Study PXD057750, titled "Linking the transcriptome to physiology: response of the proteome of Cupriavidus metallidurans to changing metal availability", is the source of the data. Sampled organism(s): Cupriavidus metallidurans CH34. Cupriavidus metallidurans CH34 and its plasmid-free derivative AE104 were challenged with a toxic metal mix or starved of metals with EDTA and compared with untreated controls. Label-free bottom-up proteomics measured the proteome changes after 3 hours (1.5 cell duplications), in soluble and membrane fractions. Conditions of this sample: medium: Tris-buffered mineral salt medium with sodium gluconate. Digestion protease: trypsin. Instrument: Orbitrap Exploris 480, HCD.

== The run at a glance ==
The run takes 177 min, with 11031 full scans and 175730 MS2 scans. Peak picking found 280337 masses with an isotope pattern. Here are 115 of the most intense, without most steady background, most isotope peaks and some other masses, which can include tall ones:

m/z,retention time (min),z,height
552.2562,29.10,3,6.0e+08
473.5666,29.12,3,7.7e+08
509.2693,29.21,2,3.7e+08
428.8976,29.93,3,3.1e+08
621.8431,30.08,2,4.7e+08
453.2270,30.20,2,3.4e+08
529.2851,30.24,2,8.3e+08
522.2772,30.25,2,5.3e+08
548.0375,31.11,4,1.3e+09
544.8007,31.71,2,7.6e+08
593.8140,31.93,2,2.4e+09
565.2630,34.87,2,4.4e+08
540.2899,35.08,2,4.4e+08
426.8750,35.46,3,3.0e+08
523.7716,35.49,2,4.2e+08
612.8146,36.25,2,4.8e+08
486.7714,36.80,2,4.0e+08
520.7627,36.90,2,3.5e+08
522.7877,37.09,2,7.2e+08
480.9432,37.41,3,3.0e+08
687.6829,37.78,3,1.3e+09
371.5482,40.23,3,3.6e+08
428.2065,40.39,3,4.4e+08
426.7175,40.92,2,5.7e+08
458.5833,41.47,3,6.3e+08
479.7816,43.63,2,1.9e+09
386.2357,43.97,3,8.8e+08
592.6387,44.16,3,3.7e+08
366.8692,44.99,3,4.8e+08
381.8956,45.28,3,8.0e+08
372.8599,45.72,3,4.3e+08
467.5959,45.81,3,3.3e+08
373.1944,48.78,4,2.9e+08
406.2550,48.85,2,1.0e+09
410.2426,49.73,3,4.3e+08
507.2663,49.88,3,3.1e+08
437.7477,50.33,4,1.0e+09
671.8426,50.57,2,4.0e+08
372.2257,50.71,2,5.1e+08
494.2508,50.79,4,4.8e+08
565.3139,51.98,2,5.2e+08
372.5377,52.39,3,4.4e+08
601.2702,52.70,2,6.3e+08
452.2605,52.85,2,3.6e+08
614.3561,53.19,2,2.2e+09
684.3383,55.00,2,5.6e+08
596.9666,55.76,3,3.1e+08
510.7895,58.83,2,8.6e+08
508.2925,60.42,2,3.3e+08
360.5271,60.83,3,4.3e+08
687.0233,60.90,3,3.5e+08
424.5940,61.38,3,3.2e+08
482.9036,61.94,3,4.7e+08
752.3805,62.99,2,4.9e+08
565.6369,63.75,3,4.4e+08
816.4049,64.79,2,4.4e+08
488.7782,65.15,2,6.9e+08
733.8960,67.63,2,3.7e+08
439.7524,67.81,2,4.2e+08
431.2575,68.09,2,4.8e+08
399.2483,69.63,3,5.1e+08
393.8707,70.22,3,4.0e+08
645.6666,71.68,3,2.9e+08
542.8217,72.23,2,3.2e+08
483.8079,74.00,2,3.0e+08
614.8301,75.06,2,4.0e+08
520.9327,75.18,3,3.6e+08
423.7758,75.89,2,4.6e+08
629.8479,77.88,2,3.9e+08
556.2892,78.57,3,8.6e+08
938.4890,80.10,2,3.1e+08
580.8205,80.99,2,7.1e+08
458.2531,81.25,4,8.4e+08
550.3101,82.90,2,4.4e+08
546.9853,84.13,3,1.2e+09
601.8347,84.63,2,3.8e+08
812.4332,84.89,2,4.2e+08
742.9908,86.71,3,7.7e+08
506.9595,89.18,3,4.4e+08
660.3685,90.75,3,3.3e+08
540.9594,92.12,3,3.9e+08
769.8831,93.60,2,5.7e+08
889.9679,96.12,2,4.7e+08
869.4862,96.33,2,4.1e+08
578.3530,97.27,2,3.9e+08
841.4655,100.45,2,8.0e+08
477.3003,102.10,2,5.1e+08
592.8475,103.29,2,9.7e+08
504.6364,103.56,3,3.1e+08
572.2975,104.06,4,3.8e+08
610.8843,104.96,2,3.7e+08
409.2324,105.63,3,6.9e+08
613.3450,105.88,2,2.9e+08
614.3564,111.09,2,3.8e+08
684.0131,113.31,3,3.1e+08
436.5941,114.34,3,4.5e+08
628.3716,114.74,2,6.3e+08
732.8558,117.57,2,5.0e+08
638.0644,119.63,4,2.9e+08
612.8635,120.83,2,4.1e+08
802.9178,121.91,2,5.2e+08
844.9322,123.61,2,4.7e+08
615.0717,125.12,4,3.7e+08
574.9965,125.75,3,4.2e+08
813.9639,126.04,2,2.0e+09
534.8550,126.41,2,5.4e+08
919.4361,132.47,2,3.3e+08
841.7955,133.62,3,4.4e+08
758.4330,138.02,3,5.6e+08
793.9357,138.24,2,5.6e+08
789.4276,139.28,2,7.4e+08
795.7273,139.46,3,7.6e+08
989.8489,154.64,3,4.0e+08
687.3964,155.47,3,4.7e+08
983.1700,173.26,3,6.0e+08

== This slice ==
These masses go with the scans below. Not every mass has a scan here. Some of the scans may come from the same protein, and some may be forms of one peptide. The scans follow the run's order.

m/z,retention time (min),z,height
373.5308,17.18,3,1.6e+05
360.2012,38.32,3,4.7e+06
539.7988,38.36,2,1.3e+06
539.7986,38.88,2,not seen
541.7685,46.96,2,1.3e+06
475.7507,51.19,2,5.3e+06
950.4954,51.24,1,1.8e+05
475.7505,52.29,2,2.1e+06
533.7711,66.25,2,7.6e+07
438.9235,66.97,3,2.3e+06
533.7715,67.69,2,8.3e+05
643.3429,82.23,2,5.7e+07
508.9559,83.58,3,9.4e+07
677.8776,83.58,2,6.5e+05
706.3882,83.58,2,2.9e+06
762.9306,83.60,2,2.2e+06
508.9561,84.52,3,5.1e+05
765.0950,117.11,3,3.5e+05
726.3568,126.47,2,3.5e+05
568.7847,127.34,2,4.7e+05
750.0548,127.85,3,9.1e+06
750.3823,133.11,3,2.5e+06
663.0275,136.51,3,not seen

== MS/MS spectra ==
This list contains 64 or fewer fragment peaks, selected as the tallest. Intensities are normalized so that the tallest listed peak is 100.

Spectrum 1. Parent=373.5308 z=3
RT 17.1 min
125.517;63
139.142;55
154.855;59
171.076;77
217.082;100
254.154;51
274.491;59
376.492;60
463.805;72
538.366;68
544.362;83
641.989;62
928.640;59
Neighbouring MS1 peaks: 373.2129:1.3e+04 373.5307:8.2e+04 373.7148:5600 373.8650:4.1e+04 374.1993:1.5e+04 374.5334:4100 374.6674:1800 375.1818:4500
Matches:
  TDESAAQLKR [weak]
Source protein: 3-methyl-2-oxobutanoate hydroxymethyltransferase (panB, Q1LJ86), if the peptide is right
Interpreted peaks: 544.36 [y4]; 217.08 [b2]

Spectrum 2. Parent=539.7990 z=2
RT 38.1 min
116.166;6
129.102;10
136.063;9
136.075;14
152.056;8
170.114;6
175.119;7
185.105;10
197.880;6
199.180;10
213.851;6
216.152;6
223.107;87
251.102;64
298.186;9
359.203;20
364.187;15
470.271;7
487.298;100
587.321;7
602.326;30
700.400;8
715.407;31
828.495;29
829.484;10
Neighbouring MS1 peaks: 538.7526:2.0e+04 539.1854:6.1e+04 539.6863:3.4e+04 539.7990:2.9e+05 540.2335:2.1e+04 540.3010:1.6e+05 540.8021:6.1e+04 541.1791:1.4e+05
Matches:
  SYLLDPSRK [very strong]
Source protein: 3-methyl-2-oxobutanoate hydroxymethyltransferase (panB, Q1LJ86)
Interpreted peaks: 487.30 [y4]; 602.33 [y5]; 715.41 [y6]; 828.50 [y7]; 251.10 [b2]; 364.19 [b3]; 129.10 [y1-H2O]; 470.27 [y4-NH3]; 223.11 [a2]; 136.08 [immonium Y]

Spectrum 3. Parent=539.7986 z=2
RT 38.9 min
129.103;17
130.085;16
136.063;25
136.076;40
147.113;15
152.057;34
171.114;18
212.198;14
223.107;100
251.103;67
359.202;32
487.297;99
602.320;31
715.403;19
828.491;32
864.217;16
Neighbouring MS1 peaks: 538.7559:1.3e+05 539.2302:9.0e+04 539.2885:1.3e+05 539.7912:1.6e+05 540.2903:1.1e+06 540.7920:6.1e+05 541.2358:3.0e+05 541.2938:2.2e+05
Same precursor as scan 2. Shared peaks include scan 2's b2, y4, y5, y6 and y7.
Matches:
  SYLLDPSRK [very strong]
Source protein: 3-methyl-2-oxobutanoate hydroxymethyltransferase (panB, Q1LJ86)
Interpreted peaks: 147.11 [y1]; 487.30 [y4]; 602.32 [y5]; 715.40 [y6]; 828.49 [y7]; 251.10 [b2]; 129.10 [y1-H2O]; 130.09 [y1-NH3]; 223.11 [a2]; 136.08 [immonium Y]

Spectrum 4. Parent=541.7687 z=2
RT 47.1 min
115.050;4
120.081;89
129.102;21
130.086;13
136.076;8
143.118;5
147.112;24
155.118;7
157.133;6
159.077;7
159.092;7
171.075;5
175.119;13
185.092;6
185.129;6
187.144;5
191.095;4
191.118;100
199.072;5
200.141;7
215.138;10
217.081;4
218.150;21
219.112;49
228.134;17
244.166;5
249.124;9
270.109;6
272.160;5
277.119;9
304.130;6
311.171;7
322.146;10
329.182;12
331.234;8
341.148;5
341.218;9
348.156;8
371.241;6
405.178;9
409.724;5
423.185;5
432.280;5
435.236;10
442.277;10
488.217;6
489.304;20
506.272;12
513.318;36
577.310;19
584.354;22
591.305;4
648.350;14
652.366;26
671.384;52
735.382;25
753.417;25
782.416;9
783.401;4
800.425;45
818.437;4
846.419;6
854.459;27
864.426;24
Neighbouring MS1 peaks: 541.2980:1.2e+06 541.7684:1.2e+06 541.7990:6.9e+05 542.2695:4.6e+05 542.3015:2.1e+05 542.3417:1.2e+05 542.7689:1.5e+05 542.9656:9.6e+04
Matches:
  AFESAAALM(ox)R [very strong]
Source protein: 3-methyl-2-oxobutanoate hydroxymethyltransferase (panB, Q1LJ86)
Interpreted peaks: 175.12 [y1]; 435.24 [y3]; 506.27 [y4]; 577.31 [y5]; 648.35 [y6]; 735.38 [y7]; 864.43 [y8]; 219.11 [b2]; 348.16 [b3]; 371.24 [y3-CH4SO]; 442.28 [y4-CH4SO]; 584.35 [y6-CH4SO]; 671.38 [y7-CH4SO]; 800.43 [y8-CH4SO]; 846.42 [y8-H2O]; 488.22 [b5-H2O]; 191.12 [a2]; 120.08 [immonium F]

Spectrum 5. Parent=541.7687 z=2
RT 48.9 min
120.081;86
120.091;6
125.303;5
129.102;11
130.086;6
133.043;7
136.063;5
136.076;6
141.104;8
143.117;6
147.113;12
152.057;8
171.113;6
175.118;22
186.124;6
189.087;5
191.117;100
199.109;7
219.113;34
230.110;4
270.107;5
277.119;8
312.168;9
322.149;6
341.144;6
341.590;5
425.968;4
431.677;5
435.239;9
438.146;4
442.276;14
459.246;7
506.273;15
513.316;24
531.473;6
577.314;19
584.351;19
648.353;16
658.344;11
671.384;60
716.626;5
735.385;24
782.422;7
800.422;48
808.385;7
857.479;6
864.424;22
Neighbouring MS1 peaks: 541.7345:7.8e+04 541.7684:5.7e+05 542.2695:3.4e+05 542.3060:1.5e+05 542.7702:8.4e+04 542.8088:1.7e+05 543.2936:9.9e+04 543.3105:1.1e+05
Same precursor as scan 4, but 2 min later. Shared peaks include that scan's b2, y1, y3, y4, y5, y6, y7 and y8.
Matches:
  AFESAAALM(ox)R [very strong]
Source protein: 3-methyl-2-oxobutanoate hydroxymethyltransferase (panB, Q1LJ86)
Interpreted peaks: 175.12 [y1]; 322.15 [y2]; 435.24 [y3]; 506.27 [y4]; 577.31 [y5]; 648.35 [y6]; 735.39 [y7]; 864.42 [y8]; 219.11 [b2]; 442.28 [y4-CH4SO]; 513.32 [y5-CH4SO]; 584.35 [y6-CH4SO]; 671.38 [y7-CH4SO]; 800.42 [y8-CH4SO]; 191.12 [a2]; 277.12 [int. FE]; 120.08 [immonium F]

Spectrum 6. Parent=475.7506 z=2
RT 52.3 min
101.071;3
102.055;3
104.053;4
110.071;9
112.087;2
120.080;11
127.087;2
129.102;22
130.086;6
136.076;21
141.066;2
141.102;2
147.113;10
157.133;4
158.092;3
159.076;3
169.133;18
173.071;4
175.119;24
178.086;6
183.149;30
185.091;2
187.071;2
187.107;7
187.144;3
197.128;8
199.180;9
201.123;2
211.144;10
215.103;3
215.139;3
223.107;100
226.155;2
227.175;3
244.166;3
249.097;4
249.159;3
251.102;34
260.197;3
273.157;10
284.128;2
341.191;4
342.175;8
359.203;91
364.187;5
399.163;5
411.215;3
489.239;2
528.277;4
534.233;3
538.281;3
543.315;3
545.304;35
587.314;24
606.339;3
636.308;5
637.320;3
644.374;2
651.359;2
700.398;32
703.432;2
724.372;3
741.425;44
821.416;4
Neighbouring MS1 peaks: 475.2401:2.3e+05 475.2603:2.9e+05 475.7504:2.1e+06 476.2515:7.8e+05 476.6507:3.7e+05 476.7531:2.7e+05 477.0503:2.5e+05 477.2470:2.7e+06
Compared with scan 3, this peptide measures about 128.10 Da lighter. Shared peaks include scan 3's b2. Shifted by that mass: that scan's y4 to 359.20 (y3 here), y6 to 587.31 (y5 here), y7 to 700.40 (y6 here).
Matches:
  SYLLDPSR [strong]
Source protein: 3-methyl-2-oxobutanoate hydroxymethyltransferase (panB, Q1LJ86)
Interpreted peaks: 175.12 [y1]; 359.20 [y3]; 587.31 [y5]; 700.40 [y6]; 251.10 [b2]; 364.19 [b3]; 158.09 [y1-NH3]; 341.19 [y3-H2O]; 342.18 [y3-NH3]; 223.11 [a2]; 185.09 [int. PS]; 199.18 [int. LL-CO]; 227.18 [int. LL]; 112.09 [immonium R-NH3]; 136.08 [immonium Y]

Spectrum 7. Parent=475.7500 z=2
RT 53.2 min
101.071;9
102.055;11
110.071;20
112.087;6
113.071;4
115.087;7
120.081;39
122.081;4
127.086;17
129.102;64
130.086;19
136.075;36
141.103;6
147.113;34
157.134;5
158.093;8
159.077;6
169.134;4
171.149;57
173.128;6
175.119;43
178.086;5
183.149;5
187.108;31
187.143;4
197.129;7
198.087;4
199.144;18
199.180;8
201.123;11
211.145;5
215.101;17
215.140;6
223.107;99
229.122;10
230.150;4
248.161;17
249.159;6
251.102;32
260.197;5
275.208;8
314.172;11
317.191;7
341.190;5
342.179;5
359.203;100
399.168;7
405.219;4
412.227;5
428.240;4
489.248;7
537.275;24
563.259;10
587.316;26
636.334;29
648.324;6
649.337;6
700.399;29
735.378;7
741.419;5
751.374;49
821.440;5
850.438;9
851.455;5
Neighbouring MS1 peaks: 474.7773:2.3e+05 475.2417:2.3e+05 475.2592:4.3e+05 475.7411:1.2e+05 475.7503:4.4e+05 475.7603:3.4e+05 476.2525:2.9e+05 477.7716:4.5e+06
Same precursor as scan 6. Shared peaks include scan 6's b2, y1, y3, y5 and y6.
Matches:
  SYLLDPSR [strong]
Source protein: 3-methyl-2-oxobutanoate hydroxymethyltransferase (panB, Q1LJ86)
Interpreted peaks: 175.12 [y1]; 359.20 [y3]; 587.32 [y5]; 700.40 [y6]; 251.10 [b2]; 158.09 [y1-NH3]; 341.19 [y3-H2O]; 342.18 [y3-NH3]; 223.11 [a2]; 112.09 [immonium R-NH3]; 136.08 [immonium Y]

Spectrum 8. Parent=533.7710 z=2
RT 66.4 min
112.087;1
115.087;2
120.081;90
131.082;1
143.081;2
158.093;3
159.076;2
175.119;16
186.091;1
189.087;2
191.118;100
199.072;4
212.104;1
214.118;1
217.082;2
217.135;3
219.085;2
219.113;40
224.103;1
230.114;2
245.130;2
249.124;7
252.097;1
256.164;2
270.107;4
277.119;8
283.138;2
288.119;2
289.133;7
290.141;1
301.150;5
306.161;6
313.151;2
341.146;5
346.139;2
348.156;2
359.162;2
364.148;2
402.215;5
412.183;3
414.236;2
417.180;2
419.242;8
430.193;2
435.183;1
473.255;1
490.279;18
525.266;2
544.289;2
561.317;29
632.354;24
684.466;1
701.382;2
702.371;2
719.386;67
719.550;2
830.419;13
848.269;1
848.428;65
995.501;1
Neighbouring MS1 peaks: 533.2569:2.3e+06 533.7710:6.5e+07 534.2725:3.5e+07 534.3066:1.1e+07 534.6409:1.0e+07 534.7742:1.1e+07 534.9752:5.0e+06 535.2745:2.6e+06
Against scan 4, the neutral mass is about 16.00 Da lighter. The peaks in common include scan 4's b2, b3 and y1. Shifted by that mass: that scan's y3 to 419.24, y4 to 490.28, y5 to 561.32, y6 to 632.35, y7 to 719.39.
Matches:
  AFESAAALMR [very strong]
Source protein: 3-methyl-2-oxobutanoate hydroxymethyltransferase (panB, Q1LJ86)
Interpreted peaks: 175.12 [y1]; 306.16 [y2]; 419.24 [y3]; 490.28 [y4]; 561.32 [y5]; 632.35 [y6]; 719.39 [y7]; 848.43 [y8]; 995.50 [y9]; 219.11 [b2]; 348.16 [b3]; 435.18 [b4]; 158.09 [y1-NH3]; 289.13 [y2-NH3]; 402.22 [y3-NH3]; 473.26 [y4-NH3]; 544.29 [y5-NH3]; 701.38 [y7-H2O]; 830.42 [y8-H2O]; 417.18 [b4-H2O]; 191.12 [a2]; 115.09 [int. AA-CO]; 131.08 [int. SA-CO]; 143.08 [int. AA]; 159.08 [int. SA]; 189.09 [int. ES-CO]; 199.07 [int. ES-H2O]; 212.10 [int. SAA-H2O]; 214.12 [int. AAA]; 217.08 [int. ES]; 217.14 [int. LM-CO]; 230.11 [int. SAA]; 245.13 [int. LM]; 249.12 [int. FE-CO]; 256.16 [int. AAL]; 270.11 [int. ESA-H2O]; 277.12 [int. FE]; 288.12 [int. ESA]; 301.15 [int. SAAA]; 346.14 [int. FES-H2O]; 364.15 [int. FES]; 112.09 [immonium R-NH3]; 120.08 [immonium F]

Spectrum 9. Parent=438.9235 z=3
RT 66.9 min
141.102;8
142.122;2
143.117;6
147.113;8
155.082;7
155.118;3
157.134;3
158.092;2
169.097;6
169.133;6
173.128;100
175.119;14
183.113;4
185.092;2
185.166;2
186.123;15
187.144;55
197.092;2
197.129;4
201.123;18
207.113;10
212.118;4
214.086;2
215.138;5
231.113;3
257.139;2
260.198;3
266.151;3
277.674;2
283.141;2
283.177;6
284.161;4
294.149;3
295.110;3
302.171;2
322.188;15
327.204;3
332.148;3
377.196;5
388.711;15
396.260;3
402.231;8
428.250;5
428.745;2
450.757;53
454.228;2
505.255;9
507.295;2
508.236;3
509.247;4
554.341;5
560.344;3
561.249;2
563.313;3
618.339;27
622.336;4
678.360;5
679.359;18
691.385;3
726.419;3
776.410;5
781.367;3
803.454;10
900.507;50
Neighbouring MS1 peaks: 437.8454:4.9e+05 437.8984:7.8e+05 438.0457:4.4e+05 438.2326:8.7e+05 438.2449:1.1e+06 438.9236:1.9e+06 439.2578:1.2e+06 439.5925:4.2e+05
Matches:
  TVTIPK(cam)LQAMR [strong]
Source protein: 3-methyl-2-oxobutanoate hydroxymethyltransferase (panB, Q1LJ86)
Interpreted peaks: 175.12 [y1]; 377.20 [y3]; 505.26 [y4]; 618.34 [y5]; 803.45 [y6]; 402.23 [y6++]; 900.51 [y7]; 450.76 [y7++]; 507.30 [y8++]; 201.12 [b2]; 302.17 [b3]; 158.09 [y1-NH3]; 183.11 [b2-H2O]; 284.16 [b3-H2O]; 173.13 [a2]; 187.14 [int. TI-CO]; 197.13 [int. TI-H2O]; 215.14 [int. TI]; 283.18 [int. PK(cam)]; 396.26 [int. IPK(cam)]

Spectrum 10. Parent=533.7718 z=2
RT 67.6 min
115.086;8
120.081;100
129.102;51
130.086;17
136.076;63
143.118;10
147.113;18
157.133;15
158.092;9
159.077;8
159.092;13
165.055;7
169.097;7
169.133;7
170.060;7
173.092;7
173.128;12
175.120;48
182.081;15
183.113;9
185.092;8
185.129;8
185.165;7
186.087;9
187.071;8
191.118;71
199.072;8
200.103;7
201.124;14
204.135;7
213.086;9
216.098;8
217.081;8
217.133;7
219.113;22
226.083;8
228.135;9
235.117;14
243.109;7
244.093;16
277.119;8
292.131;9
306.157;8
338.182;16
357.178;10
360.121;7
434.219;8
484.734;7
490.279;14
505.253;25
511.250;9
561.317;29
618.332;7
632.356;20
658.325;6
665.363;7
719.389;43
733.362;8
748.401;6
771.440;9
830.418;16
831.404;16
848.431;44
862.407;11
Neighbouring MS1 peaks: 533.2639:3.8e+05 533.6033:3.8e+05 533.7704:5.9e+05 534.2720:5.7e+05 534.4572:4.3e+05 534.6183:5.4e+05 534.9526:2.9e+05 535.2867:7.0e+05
Same precursor as scan 8. Shared peaks include that scan's b2, y1, y2, y4, y5, y6, y7 and y8.
Matches:
  AFESAAALMR [very strong]
Source protein: 3-methyl-2-oxobutanoate hydroxymethyltransferase (panB, Q1LJ86)
Interpreted peaks: 175.12 [y1]; 306.16 [y2]; 490.28 [y4]; 561.32 [y5]; 632.36 [y6]; 719.39 [y7]; 848.43 [y8]; 219.11 [b2]; 158.09 [y1-NH3]; 830.42 [y8-H2O]; 831.40 [y8-NH3]; 191.12 [a2]; 157.13 [int. AL-CO]; 159.08 [int. SA]; 185.13 [int. AL]; 199.07 [int. ES-H2O]; 217.08 [int. ES]; 277.12 [int. FE]; 120.08 [immonium F]

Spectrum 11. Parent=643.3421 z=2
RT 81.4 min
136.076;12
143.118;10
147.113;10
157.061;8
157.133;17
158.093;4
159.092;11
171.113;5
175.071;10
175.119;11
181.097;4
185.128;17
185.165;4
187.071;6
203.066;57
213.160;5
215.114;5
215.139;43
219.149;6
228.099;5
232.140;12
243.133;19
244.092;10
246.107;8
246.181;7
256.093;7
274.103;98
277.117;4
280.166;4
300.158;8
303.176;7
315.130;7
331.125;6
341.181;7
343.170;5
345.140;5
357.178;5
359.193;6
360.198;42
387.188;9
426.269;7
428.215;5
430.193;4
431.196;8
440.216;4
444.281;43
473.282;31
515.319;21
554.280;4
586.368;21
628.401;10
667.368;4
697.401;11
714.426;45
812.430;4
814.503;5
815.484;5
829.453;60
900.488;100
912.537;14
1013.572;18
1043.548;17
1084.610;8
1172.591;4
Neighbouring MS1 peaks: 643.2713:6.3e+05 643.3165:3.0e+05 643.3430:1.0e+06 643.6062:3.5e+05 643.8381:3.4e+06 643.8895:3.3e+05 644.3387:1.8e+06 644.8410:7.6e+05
Matches:
  LEGGDWLAPTVK [very strong]
Source protein: 3-methyl-2-oxobutanoate hydroxymethyltransferase (panB, Q1LJ86)
Interpreted peaks: 147.11 [y1]; 246.18 [y2]; 444.28 [y4]; 515.32 [y5]; 628.40 [y6]; 1043.55 [y10]; 1172.59 [y11]; 243.13 [b2]; 300.16 [b3]; 357.18 [b4]; 426.27 [y4-H2O]; 215.14 [a2]; 244.09 [int. EGG]; 159.09 [immonium W]

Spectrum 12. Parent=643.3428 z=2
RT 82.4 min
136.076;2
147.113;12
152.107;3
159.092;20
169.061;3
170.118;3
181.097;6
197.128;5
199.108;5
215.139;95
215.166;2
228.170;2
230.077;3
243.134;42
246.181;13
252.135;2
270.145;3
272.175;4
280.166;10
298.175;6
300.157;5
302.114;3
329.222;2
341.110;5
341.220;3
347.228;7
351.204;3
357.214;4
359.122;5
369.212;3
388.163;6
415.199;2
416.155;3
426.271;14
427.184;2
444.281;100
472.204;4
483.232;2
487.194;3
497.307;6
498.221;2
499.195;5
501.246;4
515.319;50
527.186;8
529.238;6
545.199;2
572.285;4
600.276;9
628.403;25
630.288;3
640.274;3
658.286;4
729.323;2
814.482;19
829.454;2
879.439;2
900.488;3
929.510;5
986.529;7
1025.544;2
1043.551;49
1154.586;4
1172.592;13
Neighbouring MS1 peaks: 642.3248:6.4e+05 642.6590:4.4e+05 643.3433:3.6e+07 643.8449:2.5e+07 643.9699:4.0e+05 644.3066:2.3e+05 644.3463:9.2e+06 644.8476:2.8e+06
Same precursor as scan 11. Recurring here: scan 11's b3, y1, y2, y4, y5, y6, y10 and y11.
Matches:
  LEGGDWLAPTVK [very strong]
Source protein: 3-methyl-2-oxobutanoate hydroxymethyltransferase (panB, Q1LJ86)
Interpreted peaks: 147.11 [y1]; 246.18 [y2]; 347.23 [y3]; 444.28 [y4]; 515.32 [y5]; 628.40 [y6]; 814.48 [y7]; 929.51 [y8]; 986.53 [y9]; 1043.55 [y10]; 1172.59 [y11]; 243.13 [b2]; 300.16 [b3]; 472.20 [b5]; 658.29 [b6]; 228.17 [y2-H2O]; 329.22 [y3-H2O]; 426.27 [y4-H2O]; 497.31 [y5-H2O]; 1025.54 [y10-H2O]; 1154.59 [y11-H2O]; 640.27 [b6-H2O]; 215.14 [a2]; 630.29 [a6]; 181.10 [int. PT-H2O]; 199.11 [int. PT]; 230.08 [int. GGD]; 252.14 [int. APT-H2O]; 270.15 [int. APT]; 280.17 [int. PTV-H2O]; 298.18 [int. PTV]; 302.11 [int. DW]; 359.12 [int. EGGD]; 369.21 [int. APTV]; 415.20 [int. DWL]; 416.16 [int. GGDW]; 159.09 [immonium W]

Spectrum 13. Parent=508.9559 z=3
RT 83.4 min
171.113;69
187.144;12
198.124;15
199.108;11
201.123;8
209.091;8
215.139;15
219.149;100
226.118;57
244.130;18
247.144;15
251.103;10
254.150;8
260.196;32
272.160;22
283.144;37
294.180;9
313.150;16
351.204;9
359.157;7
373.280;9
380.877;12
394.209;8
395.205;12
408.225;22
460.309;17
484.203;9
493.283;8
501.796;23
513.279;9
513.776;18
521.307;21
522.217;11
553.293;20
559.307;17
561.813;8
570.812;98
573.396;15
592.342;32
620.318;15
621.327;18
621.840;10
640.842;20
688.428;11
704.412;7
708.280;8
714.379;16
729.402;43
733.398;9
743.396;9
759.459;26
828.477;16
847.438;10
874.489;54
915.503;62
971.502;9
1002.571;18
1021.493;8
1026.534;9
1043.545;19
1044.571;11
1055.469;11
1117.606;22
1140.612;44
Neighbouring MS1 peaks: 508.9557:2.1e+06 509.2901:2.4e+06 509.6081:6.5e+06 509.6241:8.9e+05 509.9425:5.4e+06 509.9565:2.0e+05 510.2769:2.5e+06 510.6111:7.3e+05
Matches:
  IGLTPQSVHALGGFK [very strong]
Source protein: 3-methyl-2-oxobutanoate hydroxymethyltransferase (panB, Q1LJ86)
Interpreted peaks: 294.18 [y2]; 351.20 [y3]; 408.23 [y4]; 521.31 [y5]; 592.34 [y6]; 729.40 [y7]; 828.48 [y8]; 915.50 [y9]; 1043.55 [y10]; 1140.61 [y11]; 570.81 [y11++]; 621.33 [y12++]; 171.11 [b2]; 1026.53 [y10-NH3]; 513.28 [y10-H2O++]; 513.78 [y10-NH3++]; 561.81 [y11-H2O++]; 254.15 [int. GLT-H2O]; 272.16 [int. GLT]; 313.15 [int. PQS]; 395.21 [int. SVHA]; 620.32 [int. PQSVHA]

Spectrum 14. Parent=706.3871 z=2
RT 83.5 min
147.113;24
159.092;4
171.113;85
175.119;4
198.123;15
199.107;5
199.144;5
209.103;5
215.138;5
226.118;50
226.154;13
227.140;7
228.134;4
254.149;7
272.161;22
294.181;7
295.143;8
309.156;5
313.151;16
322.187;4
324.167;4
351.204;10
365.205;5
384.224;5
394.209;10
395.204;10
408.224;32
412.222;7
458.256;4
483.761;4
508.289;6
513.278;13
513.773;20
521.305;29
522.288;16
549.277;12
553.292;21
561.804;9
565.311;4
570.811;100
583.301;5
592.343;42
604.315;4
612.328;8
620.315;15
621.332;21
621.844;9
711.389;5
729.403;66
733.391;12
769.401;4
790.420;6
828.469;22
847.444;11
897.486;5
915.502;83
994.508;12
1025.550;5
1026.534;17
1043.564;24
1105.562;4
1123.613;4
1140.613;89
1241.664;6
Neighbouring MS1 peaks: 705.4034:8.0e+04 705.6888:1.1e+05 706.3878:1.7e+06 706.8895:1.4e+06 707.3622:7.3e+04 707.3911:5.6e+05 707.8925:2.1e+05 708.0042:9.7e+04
Relative to scan 13, this peptide measures about 113.09 Da lighter. The two peak together, so the shorter may have broken off the longer in the ion source. Shared peaks include that scan's y6, y7, y8, y9, y10, y11, y11++ and y12++.
Matches:
  GLTPQSVHALGGFK [very strong]
Source protein: 3-methyl-2-oxobutanoate hydroxymethyltransferase (panB, Q1LJ86)
Interpreted peaks: 147.11 [y1]; 294.18 [y2]; 351.20 [y3]; 408.22 [y4]; 521.31 [y5]; 592.34 [y6]; 729.40 [y7]; 365.21 [y7++]; 828.47 [y8]; 915.50 [y9]; 458.26 [y9++]; 1043.56 [y10]; 522.29 [y10++]; 1140.61 [y11]; 570.81 [y11++]; 1241.66 [y12]; 621.33 [y12++]; 171.11 [b2]; 272.16 [b3]; 897.49 [y9-H2O]; 1025.55 [y10-H2O]; 1026.53 [y10-NH3]; 513.28 [y10-H2O++]; 513.77 [y10-NH3++]; 561.80 [y11-H2O++]; 612.33 [y12-H2O++]; 254.15 [b3-H2O]; 198.12 [int. PQ-CO]; 199.11 [int. TP]; 209.10 [int. HA]; 215.14 [int. LT]; 226.12 [int. PQ]; 228.13 [int. LGG]; 313.15 [int. PQS]; 322.19 [int. HAL]; 324.17 [int. SVH]; 395.20 [int. SVHA]; 412.22 [int. PQSV]; 549.28 [int. PQSVH]; 620.32 [int. PQSVHA]

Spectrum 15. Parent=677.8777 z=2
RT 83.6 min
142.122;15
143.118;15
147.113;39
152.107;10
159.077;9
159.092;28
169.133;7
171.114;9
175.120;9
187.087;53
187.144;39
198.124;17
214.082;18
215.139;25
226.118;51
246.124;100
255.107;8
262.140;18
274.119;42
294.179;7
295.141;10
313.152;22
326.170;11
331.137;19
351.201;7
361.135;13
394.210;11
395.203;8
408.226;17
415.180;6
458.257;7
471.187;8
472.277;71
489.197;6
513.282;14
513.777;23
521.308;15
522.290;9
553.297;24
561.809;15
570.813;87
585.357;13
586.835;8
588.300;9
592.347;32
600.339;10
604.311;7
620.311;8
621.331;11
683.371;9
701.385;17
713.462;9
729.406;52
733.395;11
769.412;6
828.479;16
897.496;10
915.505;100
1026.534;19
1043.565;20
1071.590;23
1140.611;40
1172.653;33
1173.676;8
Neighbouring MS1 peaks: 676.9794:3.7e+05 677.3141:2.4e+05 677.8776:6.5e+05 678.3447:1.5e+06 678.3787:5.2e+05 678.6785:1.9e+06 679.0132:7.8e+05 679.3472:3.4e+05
Against scan 14, this peptide measures about 57.02 Da lighter. The two peak together, so the shorter may have broken off the longer in the ion source. The peaks in common include scan 14's y8, y9, y9++, y10, y10++, y11, y11++ and y12++. Shifted by that mass: scan 14's b3 to 215.14 (b2 here).
Matches:
  LTPQSVHALGGFK [very strong]
Source protein: 3-methyl-2-oxobutanoate hydroxymethyltransferase (panB, Q1LJ86)
Interpreted peaks: 147.11 [y1]; 294.18 [y2]; 351.20 [y3]; 408.23 [y4]; 521.31 [y5]; 592.35 [y6]; 729.41 [y7]; 828.48 [y8]; 915.51 [y9]; 458.26 [y9++]; 1043.57 [y10]; 522.29 [y10++]; 1140.61 [y11]; 570.81 [y11++]; 621.33 [y12++]; 215.14 [b2]; 897.50 [y9-H2O]; 1026.53 [y10-NH3]; 513.28 [y10-H2O++]; 513.78 [y10-NH3++]; 561.81 [y11-H2O++]; 187.14 [a2]; 143.12 [int. LG-CO]; 171.11 [int. LG]; 198.12 [int. PQ-CO]; 226.12 [int. PQ]; 295.14 [int. PQS-H2O]; 313.15 [int. PQS]; 395.20 [int. SVHA]; 620.31 [int. PQSVHA]

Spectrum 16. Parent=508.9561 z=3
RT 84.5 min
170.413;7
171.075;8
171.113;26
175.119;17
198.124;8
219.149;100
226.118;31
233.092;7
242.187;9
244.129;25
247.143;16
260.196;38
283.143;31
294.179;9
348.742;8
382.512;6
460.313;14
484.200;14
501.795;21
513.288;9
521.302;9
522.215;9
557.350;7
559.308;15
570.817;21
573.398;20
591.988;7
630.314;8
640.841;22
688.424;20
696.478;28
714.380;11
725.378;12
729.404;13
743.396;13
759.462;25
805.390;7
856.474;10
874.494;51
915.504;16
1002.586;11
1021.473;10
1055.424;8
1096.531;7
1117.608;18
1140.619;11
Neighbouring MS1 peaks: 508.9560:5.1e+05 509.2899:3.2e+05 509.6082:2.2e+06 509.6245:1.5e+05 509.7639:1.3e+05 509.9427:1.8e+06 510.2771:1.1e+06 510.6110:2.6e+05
Same precursor as scan 13. Shared peaks include scan 13's b2, y2, y5, y7, y9, y11 and y11++.
Matches:
  IGLTPQSVHALGGFK [strong]
Source protein: 3-methyl-2-oxobutanoate hydroxymethyltransferase (panB, Q1LJ86)
Interpreted peaks: 294.18 [y2]; 521.30 [y5]; 729.40 [y7]; 915.50 [y9]; 1140.62 [y11]; 570.82 [y11++]; 171.11 [b2]; 513.29 [y10-H2O++]

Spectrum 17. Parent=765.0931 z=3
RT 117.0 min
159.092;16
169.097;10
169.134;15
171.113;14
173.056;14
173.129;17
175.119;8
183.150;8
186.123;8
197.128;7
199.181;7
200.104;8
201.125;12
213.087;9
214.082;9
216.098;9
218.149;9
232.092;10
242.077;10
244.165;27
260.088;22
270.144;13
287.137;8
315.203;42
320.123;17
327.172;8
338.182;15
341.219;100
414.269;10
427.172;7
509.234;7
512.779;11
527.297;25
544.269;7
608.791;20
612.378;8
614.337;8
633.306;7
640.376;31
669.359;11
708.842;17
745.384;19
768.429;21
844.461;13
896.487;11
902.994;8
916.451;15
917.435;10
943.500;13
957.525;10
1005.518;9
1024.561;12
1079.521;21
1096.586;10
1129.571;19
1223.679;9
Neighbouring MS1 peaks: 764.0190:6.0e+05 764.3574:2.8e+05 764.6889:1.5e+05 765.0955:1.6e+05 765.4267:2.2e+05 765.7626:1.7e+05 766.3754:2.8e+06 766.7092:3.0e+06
Matches:
  RDALALQQAGAQLIVMEAVPAK [very strong]
Source protein: 3-methyl-2-oxobutanoate hydroxymethyltransferase (panB, Q1LJ86)
Interpreted peaks: 218.15 [y2]; 315.20 [y3]; 414.27 [y4]; 745.38 [y7]; 844.46 [y8]; 957.53 [y9]; 527.30 [b5]; 640.38 [b6]; 768.43 [b7]; 896.49 [b8]; 1024.56 [b10]; 512.78 [b10++]; 201.13 [y2-NH3]; 612.38 [a6]; 200.10 [int. AGA]

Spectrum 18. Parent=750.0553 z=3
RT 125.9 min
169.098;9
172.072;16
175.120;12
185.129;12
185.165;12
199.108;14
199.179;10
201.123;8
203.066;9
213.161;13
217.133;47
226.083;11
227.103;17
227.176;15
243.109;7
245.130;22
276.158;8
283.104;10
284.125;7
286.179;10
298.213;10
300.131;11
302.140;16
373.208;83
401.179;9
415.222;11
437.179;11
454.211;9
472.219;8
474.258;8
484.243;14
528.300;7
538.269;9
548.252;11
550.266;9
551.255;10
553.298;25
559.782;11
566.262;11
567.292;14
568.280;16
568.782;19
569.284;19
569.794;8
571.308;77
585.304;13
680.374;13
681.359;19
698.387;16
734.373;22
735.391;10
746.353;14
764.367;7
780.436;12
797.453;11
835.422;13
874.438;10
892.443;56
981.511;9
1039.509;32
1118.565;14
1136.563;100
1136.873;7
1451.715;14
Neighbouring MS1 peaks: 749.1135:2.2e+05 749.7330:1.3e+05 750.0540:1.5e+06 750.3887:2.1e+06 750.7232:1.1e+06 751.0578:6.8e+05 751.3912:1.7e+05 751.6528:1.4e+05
Matches:
  GNQTALLVSDLPFGTYPTPEK [very strong]
Source protein: 3-methyl-2-oxobutanoate hydroxymethyltransferase (panB, Q1LJ86)
Interpreted peaks: 276.16 [y2]; 373.21 [y3]; 474.26 [y4]; 571.31 [y5]; 734.37 [y6]; 835.42 [y7]; 892.44 [y8]; 1039.51 [y9]; 1136.56 [y10]; 568.78 [y10++]; 1451.72 [y13]; 172.07 [b2]; 300.13 [b3]; 401.18 [b4]; 472.22 [b5]; 585.30 [b6]; 698.39 [b7]; 797.45 [b8]; 553.30 [y5-H2O]; 874.44 [y8-H2O]; 1118.57 [y10-H2O]; 559.78 [y10-H2O++]; 283.10 [b3-NH3]; 454.21 [b5-H2O]; 567.29 [b6-H2O]; 568.28 [b6-NH3]; 680.37 [b7-H2O]; 681.36 [b7-NH3]; 780.44 [b8-NH3]; 981.51 [b10-H2O]; 185.13 [int. AL]; 185.17 [int. LV-CO]; 199.11 [int. PT]; 199.18 [int. LL-CO]; 203.07 [int. SD]; 213.16 [int. LV]; 217.13 [int. PF-CO]; 227.10 [int. PE]; 227.18 [int. LL]; 243.11 [int. NQ]; 245.13 [int. PF]; 286.18 [int. TAL]; 298.21 [int. ALL]; 415.22 [int. LVSD]; 566.26 [int. PFGTY]; 569.28 [y10++ M+1]

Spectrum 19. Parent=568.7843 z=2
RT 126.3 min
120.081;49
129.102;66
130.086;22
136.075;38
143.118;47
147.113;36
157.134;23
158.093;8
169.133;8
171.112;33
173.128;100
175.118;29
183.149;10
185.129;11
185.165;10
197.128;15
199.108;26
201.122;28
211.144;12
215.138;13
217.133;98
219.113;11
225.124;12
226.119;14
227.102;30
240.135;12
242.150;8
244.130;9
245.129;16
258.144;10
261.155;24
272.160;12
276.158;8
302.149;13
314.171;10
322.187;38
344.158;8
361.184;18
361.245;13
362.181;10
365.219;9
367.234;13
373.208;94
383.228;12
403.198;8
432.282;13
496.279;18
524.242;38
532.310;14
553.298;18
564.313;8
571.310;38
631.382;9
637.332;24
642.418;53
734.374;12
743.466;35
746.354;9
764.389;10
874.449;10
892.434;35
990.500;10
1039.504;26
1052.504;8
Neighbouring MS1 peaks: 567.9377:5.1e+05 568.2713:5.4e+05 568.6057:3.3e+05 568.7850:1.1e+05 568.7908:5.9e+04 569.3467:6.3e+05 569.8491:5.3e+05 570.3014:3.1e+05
Compared with scan 18, this peptide measures about 1111.59 Da lighter. The peaks in common include that scan's y2, y3, y5, y6, y8 and y9.
Matches:
  PFGTYPTPEK [very strong]
Source protein: 3-methyl-2-oxobutanoate hydroxymethyltransferase (panB, Q1LJ86)
Interpreted peaks: 147.11 [y1]; 276.16 [y2]; 373.21 [y3]; 571.31 [y5]; 734.37 [y6]; 892.43 [y8]; 1039.50 [y9]; 245.13 [b2]; 302.15 [b3]; 403.20 [b4]; 129.10 [y1-H2O]; 130.09 [y1-NH3]; 258.14 [y2-H2O]; 553.30 [y5-H2O]; 746.35 [b7-H2O]; 217.13 [a2]; 120.08 [immonium F]; 136.08 [immonium Y]

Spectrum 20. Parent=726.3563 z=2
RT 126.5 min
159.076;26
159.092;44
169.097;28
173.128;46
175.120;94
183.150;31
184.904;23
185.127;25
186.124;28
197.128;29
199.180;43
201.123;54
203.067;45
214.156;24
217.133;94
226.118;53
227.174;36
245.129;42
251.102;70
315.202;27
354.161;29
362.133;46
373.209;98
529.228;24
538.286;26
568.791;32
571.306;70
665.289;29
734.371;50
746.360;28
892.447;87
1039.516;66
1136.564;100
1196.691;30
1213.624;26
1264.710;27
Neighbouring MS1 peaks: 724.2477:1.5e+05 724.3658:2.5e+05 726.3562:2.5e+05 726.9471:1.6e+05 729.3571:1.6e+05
Compared with scan 19, this peptide measures about 315.14 Da heavier. Shared peaks include that scan's y3, y5, y6, y8 and y9.
Matches:
  SDLPFGTYPTPEK [very strong]
Source protein: 3-methyl-2-oxobutanoate hydroxymethyltransferase (panB, Q1LJ86)
Interpreted peaks: 373.21 [y3]; 571.31 [y5]; 734.37 [y6]; 892.45 [y8]; 1039.52 [y9]; 1136.56 [y10]; 568.79 [y10++]; 203.07 [b2]

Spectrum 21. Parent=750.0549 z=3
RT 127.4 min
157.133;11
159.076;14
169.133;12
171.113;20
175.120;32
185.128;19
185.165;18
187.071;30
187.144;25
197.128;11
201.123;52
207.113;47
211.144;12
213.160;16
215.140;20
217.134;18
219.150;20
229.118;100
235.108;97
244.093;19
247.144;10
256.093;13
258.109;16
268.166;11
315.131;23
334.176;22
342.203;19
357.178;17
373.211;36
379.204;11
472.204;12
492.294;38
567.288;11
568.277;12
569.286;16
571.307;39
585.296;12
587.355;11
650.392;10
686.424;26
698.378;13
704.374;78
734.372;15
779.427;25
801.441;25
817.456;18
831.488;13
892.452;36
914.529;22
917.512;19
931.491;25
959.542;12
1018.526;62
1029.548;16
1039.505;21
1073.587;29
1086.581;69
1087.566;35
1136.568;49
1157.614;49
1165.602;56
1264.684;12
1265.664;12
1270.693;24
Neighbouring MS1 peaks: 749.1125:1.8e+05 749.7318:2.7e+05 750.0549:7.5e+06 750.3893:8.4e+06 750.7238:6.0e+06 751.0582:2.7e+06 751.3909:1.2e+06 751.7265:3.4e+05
Same precursor as scan 18, but 2 min later. The peaks in common include that scan's b6, b7, y3, y5, y6, y8, y9 and y10.
Matches:
  GNQTALLVSDLPFGTYPTPEK [strong]
Source protein: 3-methyl-2-oxobutanoate hydroxymethyltransferase (panB, Q1LJ86)
Interpreted peaks: 373.21 [y3]; 571.31 [y5]; 734.37 [y6]; 892.45 [y8]; 1039.51 [y9]; 1136.57 [y10]; 585.30 [b6]; 698.38 [b7]; 229.12 [y4-NH3++]; 1087.57 [y20-NH3++]; 567.29 [b6-H2O]; 568.28 [b6-NH3]; 779.43 [b8-H2O]

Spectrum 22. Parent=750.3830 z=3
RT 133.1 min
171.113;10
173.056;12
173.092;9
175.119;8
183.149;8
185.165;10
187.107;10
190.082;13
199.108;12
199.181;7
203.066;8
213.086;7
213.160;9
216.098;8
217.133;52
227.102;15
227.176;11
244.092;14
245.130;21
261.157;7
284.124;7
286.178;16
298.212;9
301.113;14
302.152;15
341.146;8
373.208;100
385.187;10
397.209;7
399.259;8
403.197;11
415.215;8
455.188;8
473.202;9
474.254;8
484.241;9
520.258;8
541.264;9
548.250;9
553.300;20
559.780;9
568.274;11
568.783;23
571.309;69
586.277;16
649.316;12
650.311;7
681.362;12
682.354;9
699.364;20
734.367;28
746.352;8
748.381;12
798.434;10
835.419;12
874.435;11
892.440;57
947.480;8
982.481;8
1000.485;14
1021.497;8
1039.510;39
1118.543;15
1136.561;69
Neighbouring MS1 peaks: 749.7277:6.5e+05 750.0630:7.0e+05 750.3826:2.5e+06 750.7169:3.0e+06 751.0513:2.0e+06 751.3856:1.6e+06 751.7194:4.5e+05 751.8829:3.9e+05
Relative to scan 18, this peptide measures about 0.98 Da heavier. Recurring here: that scan's y4, y5, y6, y7, y8, y9, y10 and y10++. Moved by the same mass: scan 18's b2 to 173.06, b3 to 301.11, b5 to 473.20, b6 to 586.28, b7 to 699.36.
Matches:
  GN(deam)QTALLVSDLPFGTYPTPEK [strong]
Source protein: 3-methyl-2-oxobutanoate hydroxymethyltransferase (panB, Q1LJ86)
Interpreted peaks: 373.21 [y3]; 187.11 [y3++]; 474.25 [y4]; 571.31 [y5]; 734.37 [y6]; 835.42 [y7]; 892.44 [y8]; 1039.51 [y9]; 520.26 [y9++]; 1136.56 [y10]; 568.78 [y10++]; 173.06 [b2]; 301.11 [b3]; 473.20 [b5]; 586.28 [b6]; 699.36 [b7]; 798.43 [b8]; 1000.49 [b10]; 553.30 [y5-H2O]; 874.44 [y8-H2O]; 1021.50 [y9-H2O]; 1118.54 [y10-H2O]; 559.78 [y10-H2O++]; 455.19 [b5-H2O]; 568.27 [b6-H2O]; 681.36 [b7-H2O]; 982.48 [b10-H2O]; 171.11 [int. PT-CO]; 173.09 [int. TA]; 185.17 [int. LV-CO]; 199.11 [int. PT]; 199.18 [int. LL-CO]; 203.07 [int. SD]; 213.16 [int. LV]; 216.10 [int. N(deam)Q-CO]; 217.13 [int. PF-CO]; 227.10 [int. PE]; 227.18 [int. LL]; 244.09 [int. N(deam)Q]; 245.13 [int. PF]; 286.18 [int. TAL]; 298.21 [int. ALL]; 302.15 [int. PFG]; 399.26 [int. TALL]; 403.20 [int. PFGT]; 415.22 [int. LVSD]

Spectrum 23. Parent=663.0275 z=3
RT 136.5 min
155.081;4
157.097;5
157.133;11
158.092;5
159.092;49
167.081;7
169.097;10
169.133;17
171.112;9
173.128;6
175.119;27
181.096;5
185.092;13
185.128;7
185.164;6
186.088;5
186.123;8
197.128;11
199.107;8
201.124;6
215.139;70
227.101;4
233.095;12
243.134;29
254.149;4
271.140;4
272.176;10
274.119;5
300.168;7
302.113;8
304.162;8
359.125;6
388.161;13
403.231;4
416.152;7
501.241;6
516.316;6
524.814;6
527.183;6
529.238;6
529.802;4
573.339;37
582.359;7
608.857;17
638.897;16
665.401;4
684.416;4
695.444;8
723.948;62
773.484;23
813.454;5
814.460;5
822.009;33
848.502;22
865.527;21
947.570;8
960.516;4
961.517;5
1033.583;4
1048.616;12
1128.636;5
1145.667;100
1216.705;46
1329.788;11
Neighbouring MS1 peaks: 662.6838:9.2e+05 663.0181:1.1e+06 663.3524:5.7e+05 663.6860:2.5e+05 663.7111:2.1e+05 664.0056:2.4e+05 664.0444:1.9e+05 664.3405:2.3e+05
Against scan 12, this peptide measures about 701.39 Da heavier. The peaks in common include scan 12's b2. Shifted by that mass: that scan's y1 to 848.50 (y6 here), y2 to 947.57 (y7 here), y3 to 1048.62 (y8 here), y4 to 1145.67 (y9 here), y5 to 1216.71 (y10 here).
Matches:
  LEGGDWLAPTVK(cam)FLVER [moderate]
Source protein: 3-methyl-2-oxobutanoate hydroxymethyltransferase (panB, Q1LJ86), if the peptide is right
Interpreted peaks: 175.12 [y1]; 304.16 [y2]; 403.23 [y3]; 516.32 [y4]; 848.50 [y6]; 947.57 [y7]; 1048.62 [y8]; 524.81 [y8++]; 1145.67 [y9]; 573.34 [y9++]; 1216.71 [y10]; 608.86 [y10++]; 1329.79 [y11]; 665.40 [y11++]; 243.13 [b2]; 158.09 [y1-NH3]; 1128.64 [y9-NH3]; 215.14 [a2]; 157.13 [int. LA-CO]; 169.10 [int. AP]; 171.11 [int. PT-CO]; 173.13 [int. TV-CO]; 181.10 [int. PT-H2O]; 185.13 [int. LA]; 199.11 [int. PT]; 201.12 [int. TV]; 274.12 [int. DW-CO]; 302.11 [int. DW]; 159.09 [immonium W]

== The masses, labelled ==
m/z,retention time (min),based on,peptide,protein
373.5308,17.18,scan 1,TDESAAQLKR (uncertain),"panB, if the peptide is right"
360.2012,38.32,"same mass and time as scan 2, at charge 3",SYLLDPSRK,panB
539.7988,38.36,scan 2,SYLLDPSRK,panB
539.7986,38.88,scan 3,SYLLDPSRK,panB
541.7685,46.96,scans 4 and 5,AFESAAALM(ox)R,panB
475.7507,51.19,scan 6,SYLLDPSR,panB
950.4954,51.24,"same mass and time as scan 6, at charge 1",SYLLDPSR,panB
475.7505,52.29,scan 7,SYLLDPSR,panB
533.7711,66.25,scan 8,AFESAAALMR,panB
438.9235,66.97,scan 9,TVTIPK(cam)LQAMR,panB
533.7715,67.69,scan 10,AFESAAALMR,panB
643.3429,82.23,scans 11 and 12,LEGGDWLAPTVK,panB
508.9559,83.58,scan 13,IGLTPQSVHALGGFK,panB
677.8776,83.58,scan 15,LTPQSVHALGGFK,panB
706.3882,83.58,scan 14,GLTPQSVHALGGFK,panB
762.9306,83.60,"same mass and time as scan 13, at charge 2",IGLTPQSVHALGGFK,panB
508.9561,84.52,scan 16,IGLTPQSVHALGGFK,panB
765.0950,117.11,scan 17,RDALALQQAGAQLIVMEAVPAK,panB
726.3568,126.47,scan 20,SDLPFGTYPTPEK,panB
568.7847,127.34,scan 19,PFGTYPTPEK,panB
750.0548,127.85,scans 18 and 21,GNQTALLVSDLPFGTYPTPEK,panB
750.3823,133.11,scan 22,GN(deam)QTALLVSDLPFGTYPTPEK,panB
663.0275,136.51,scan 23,LEGGDWLAPTVK(cam)FLVER (uncertain),"panB, if the peptide is right"

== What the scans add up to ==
- Scans 2, 3, 4, 5, 6, 7, 8, 9, 10, 11, 12, 13, 14, 15, 16, 17, 18, 19, 20, 21 and 22: 12 peptides of 3-methyl-2-oxobutanoate hydroxymethyltransferase (panB, Q1LJ86). These scans cover residues 2-21, 83-113, 121-132, 145-159 and 173-194 of its 273 residues. Scans 1 and 23 may belong here too.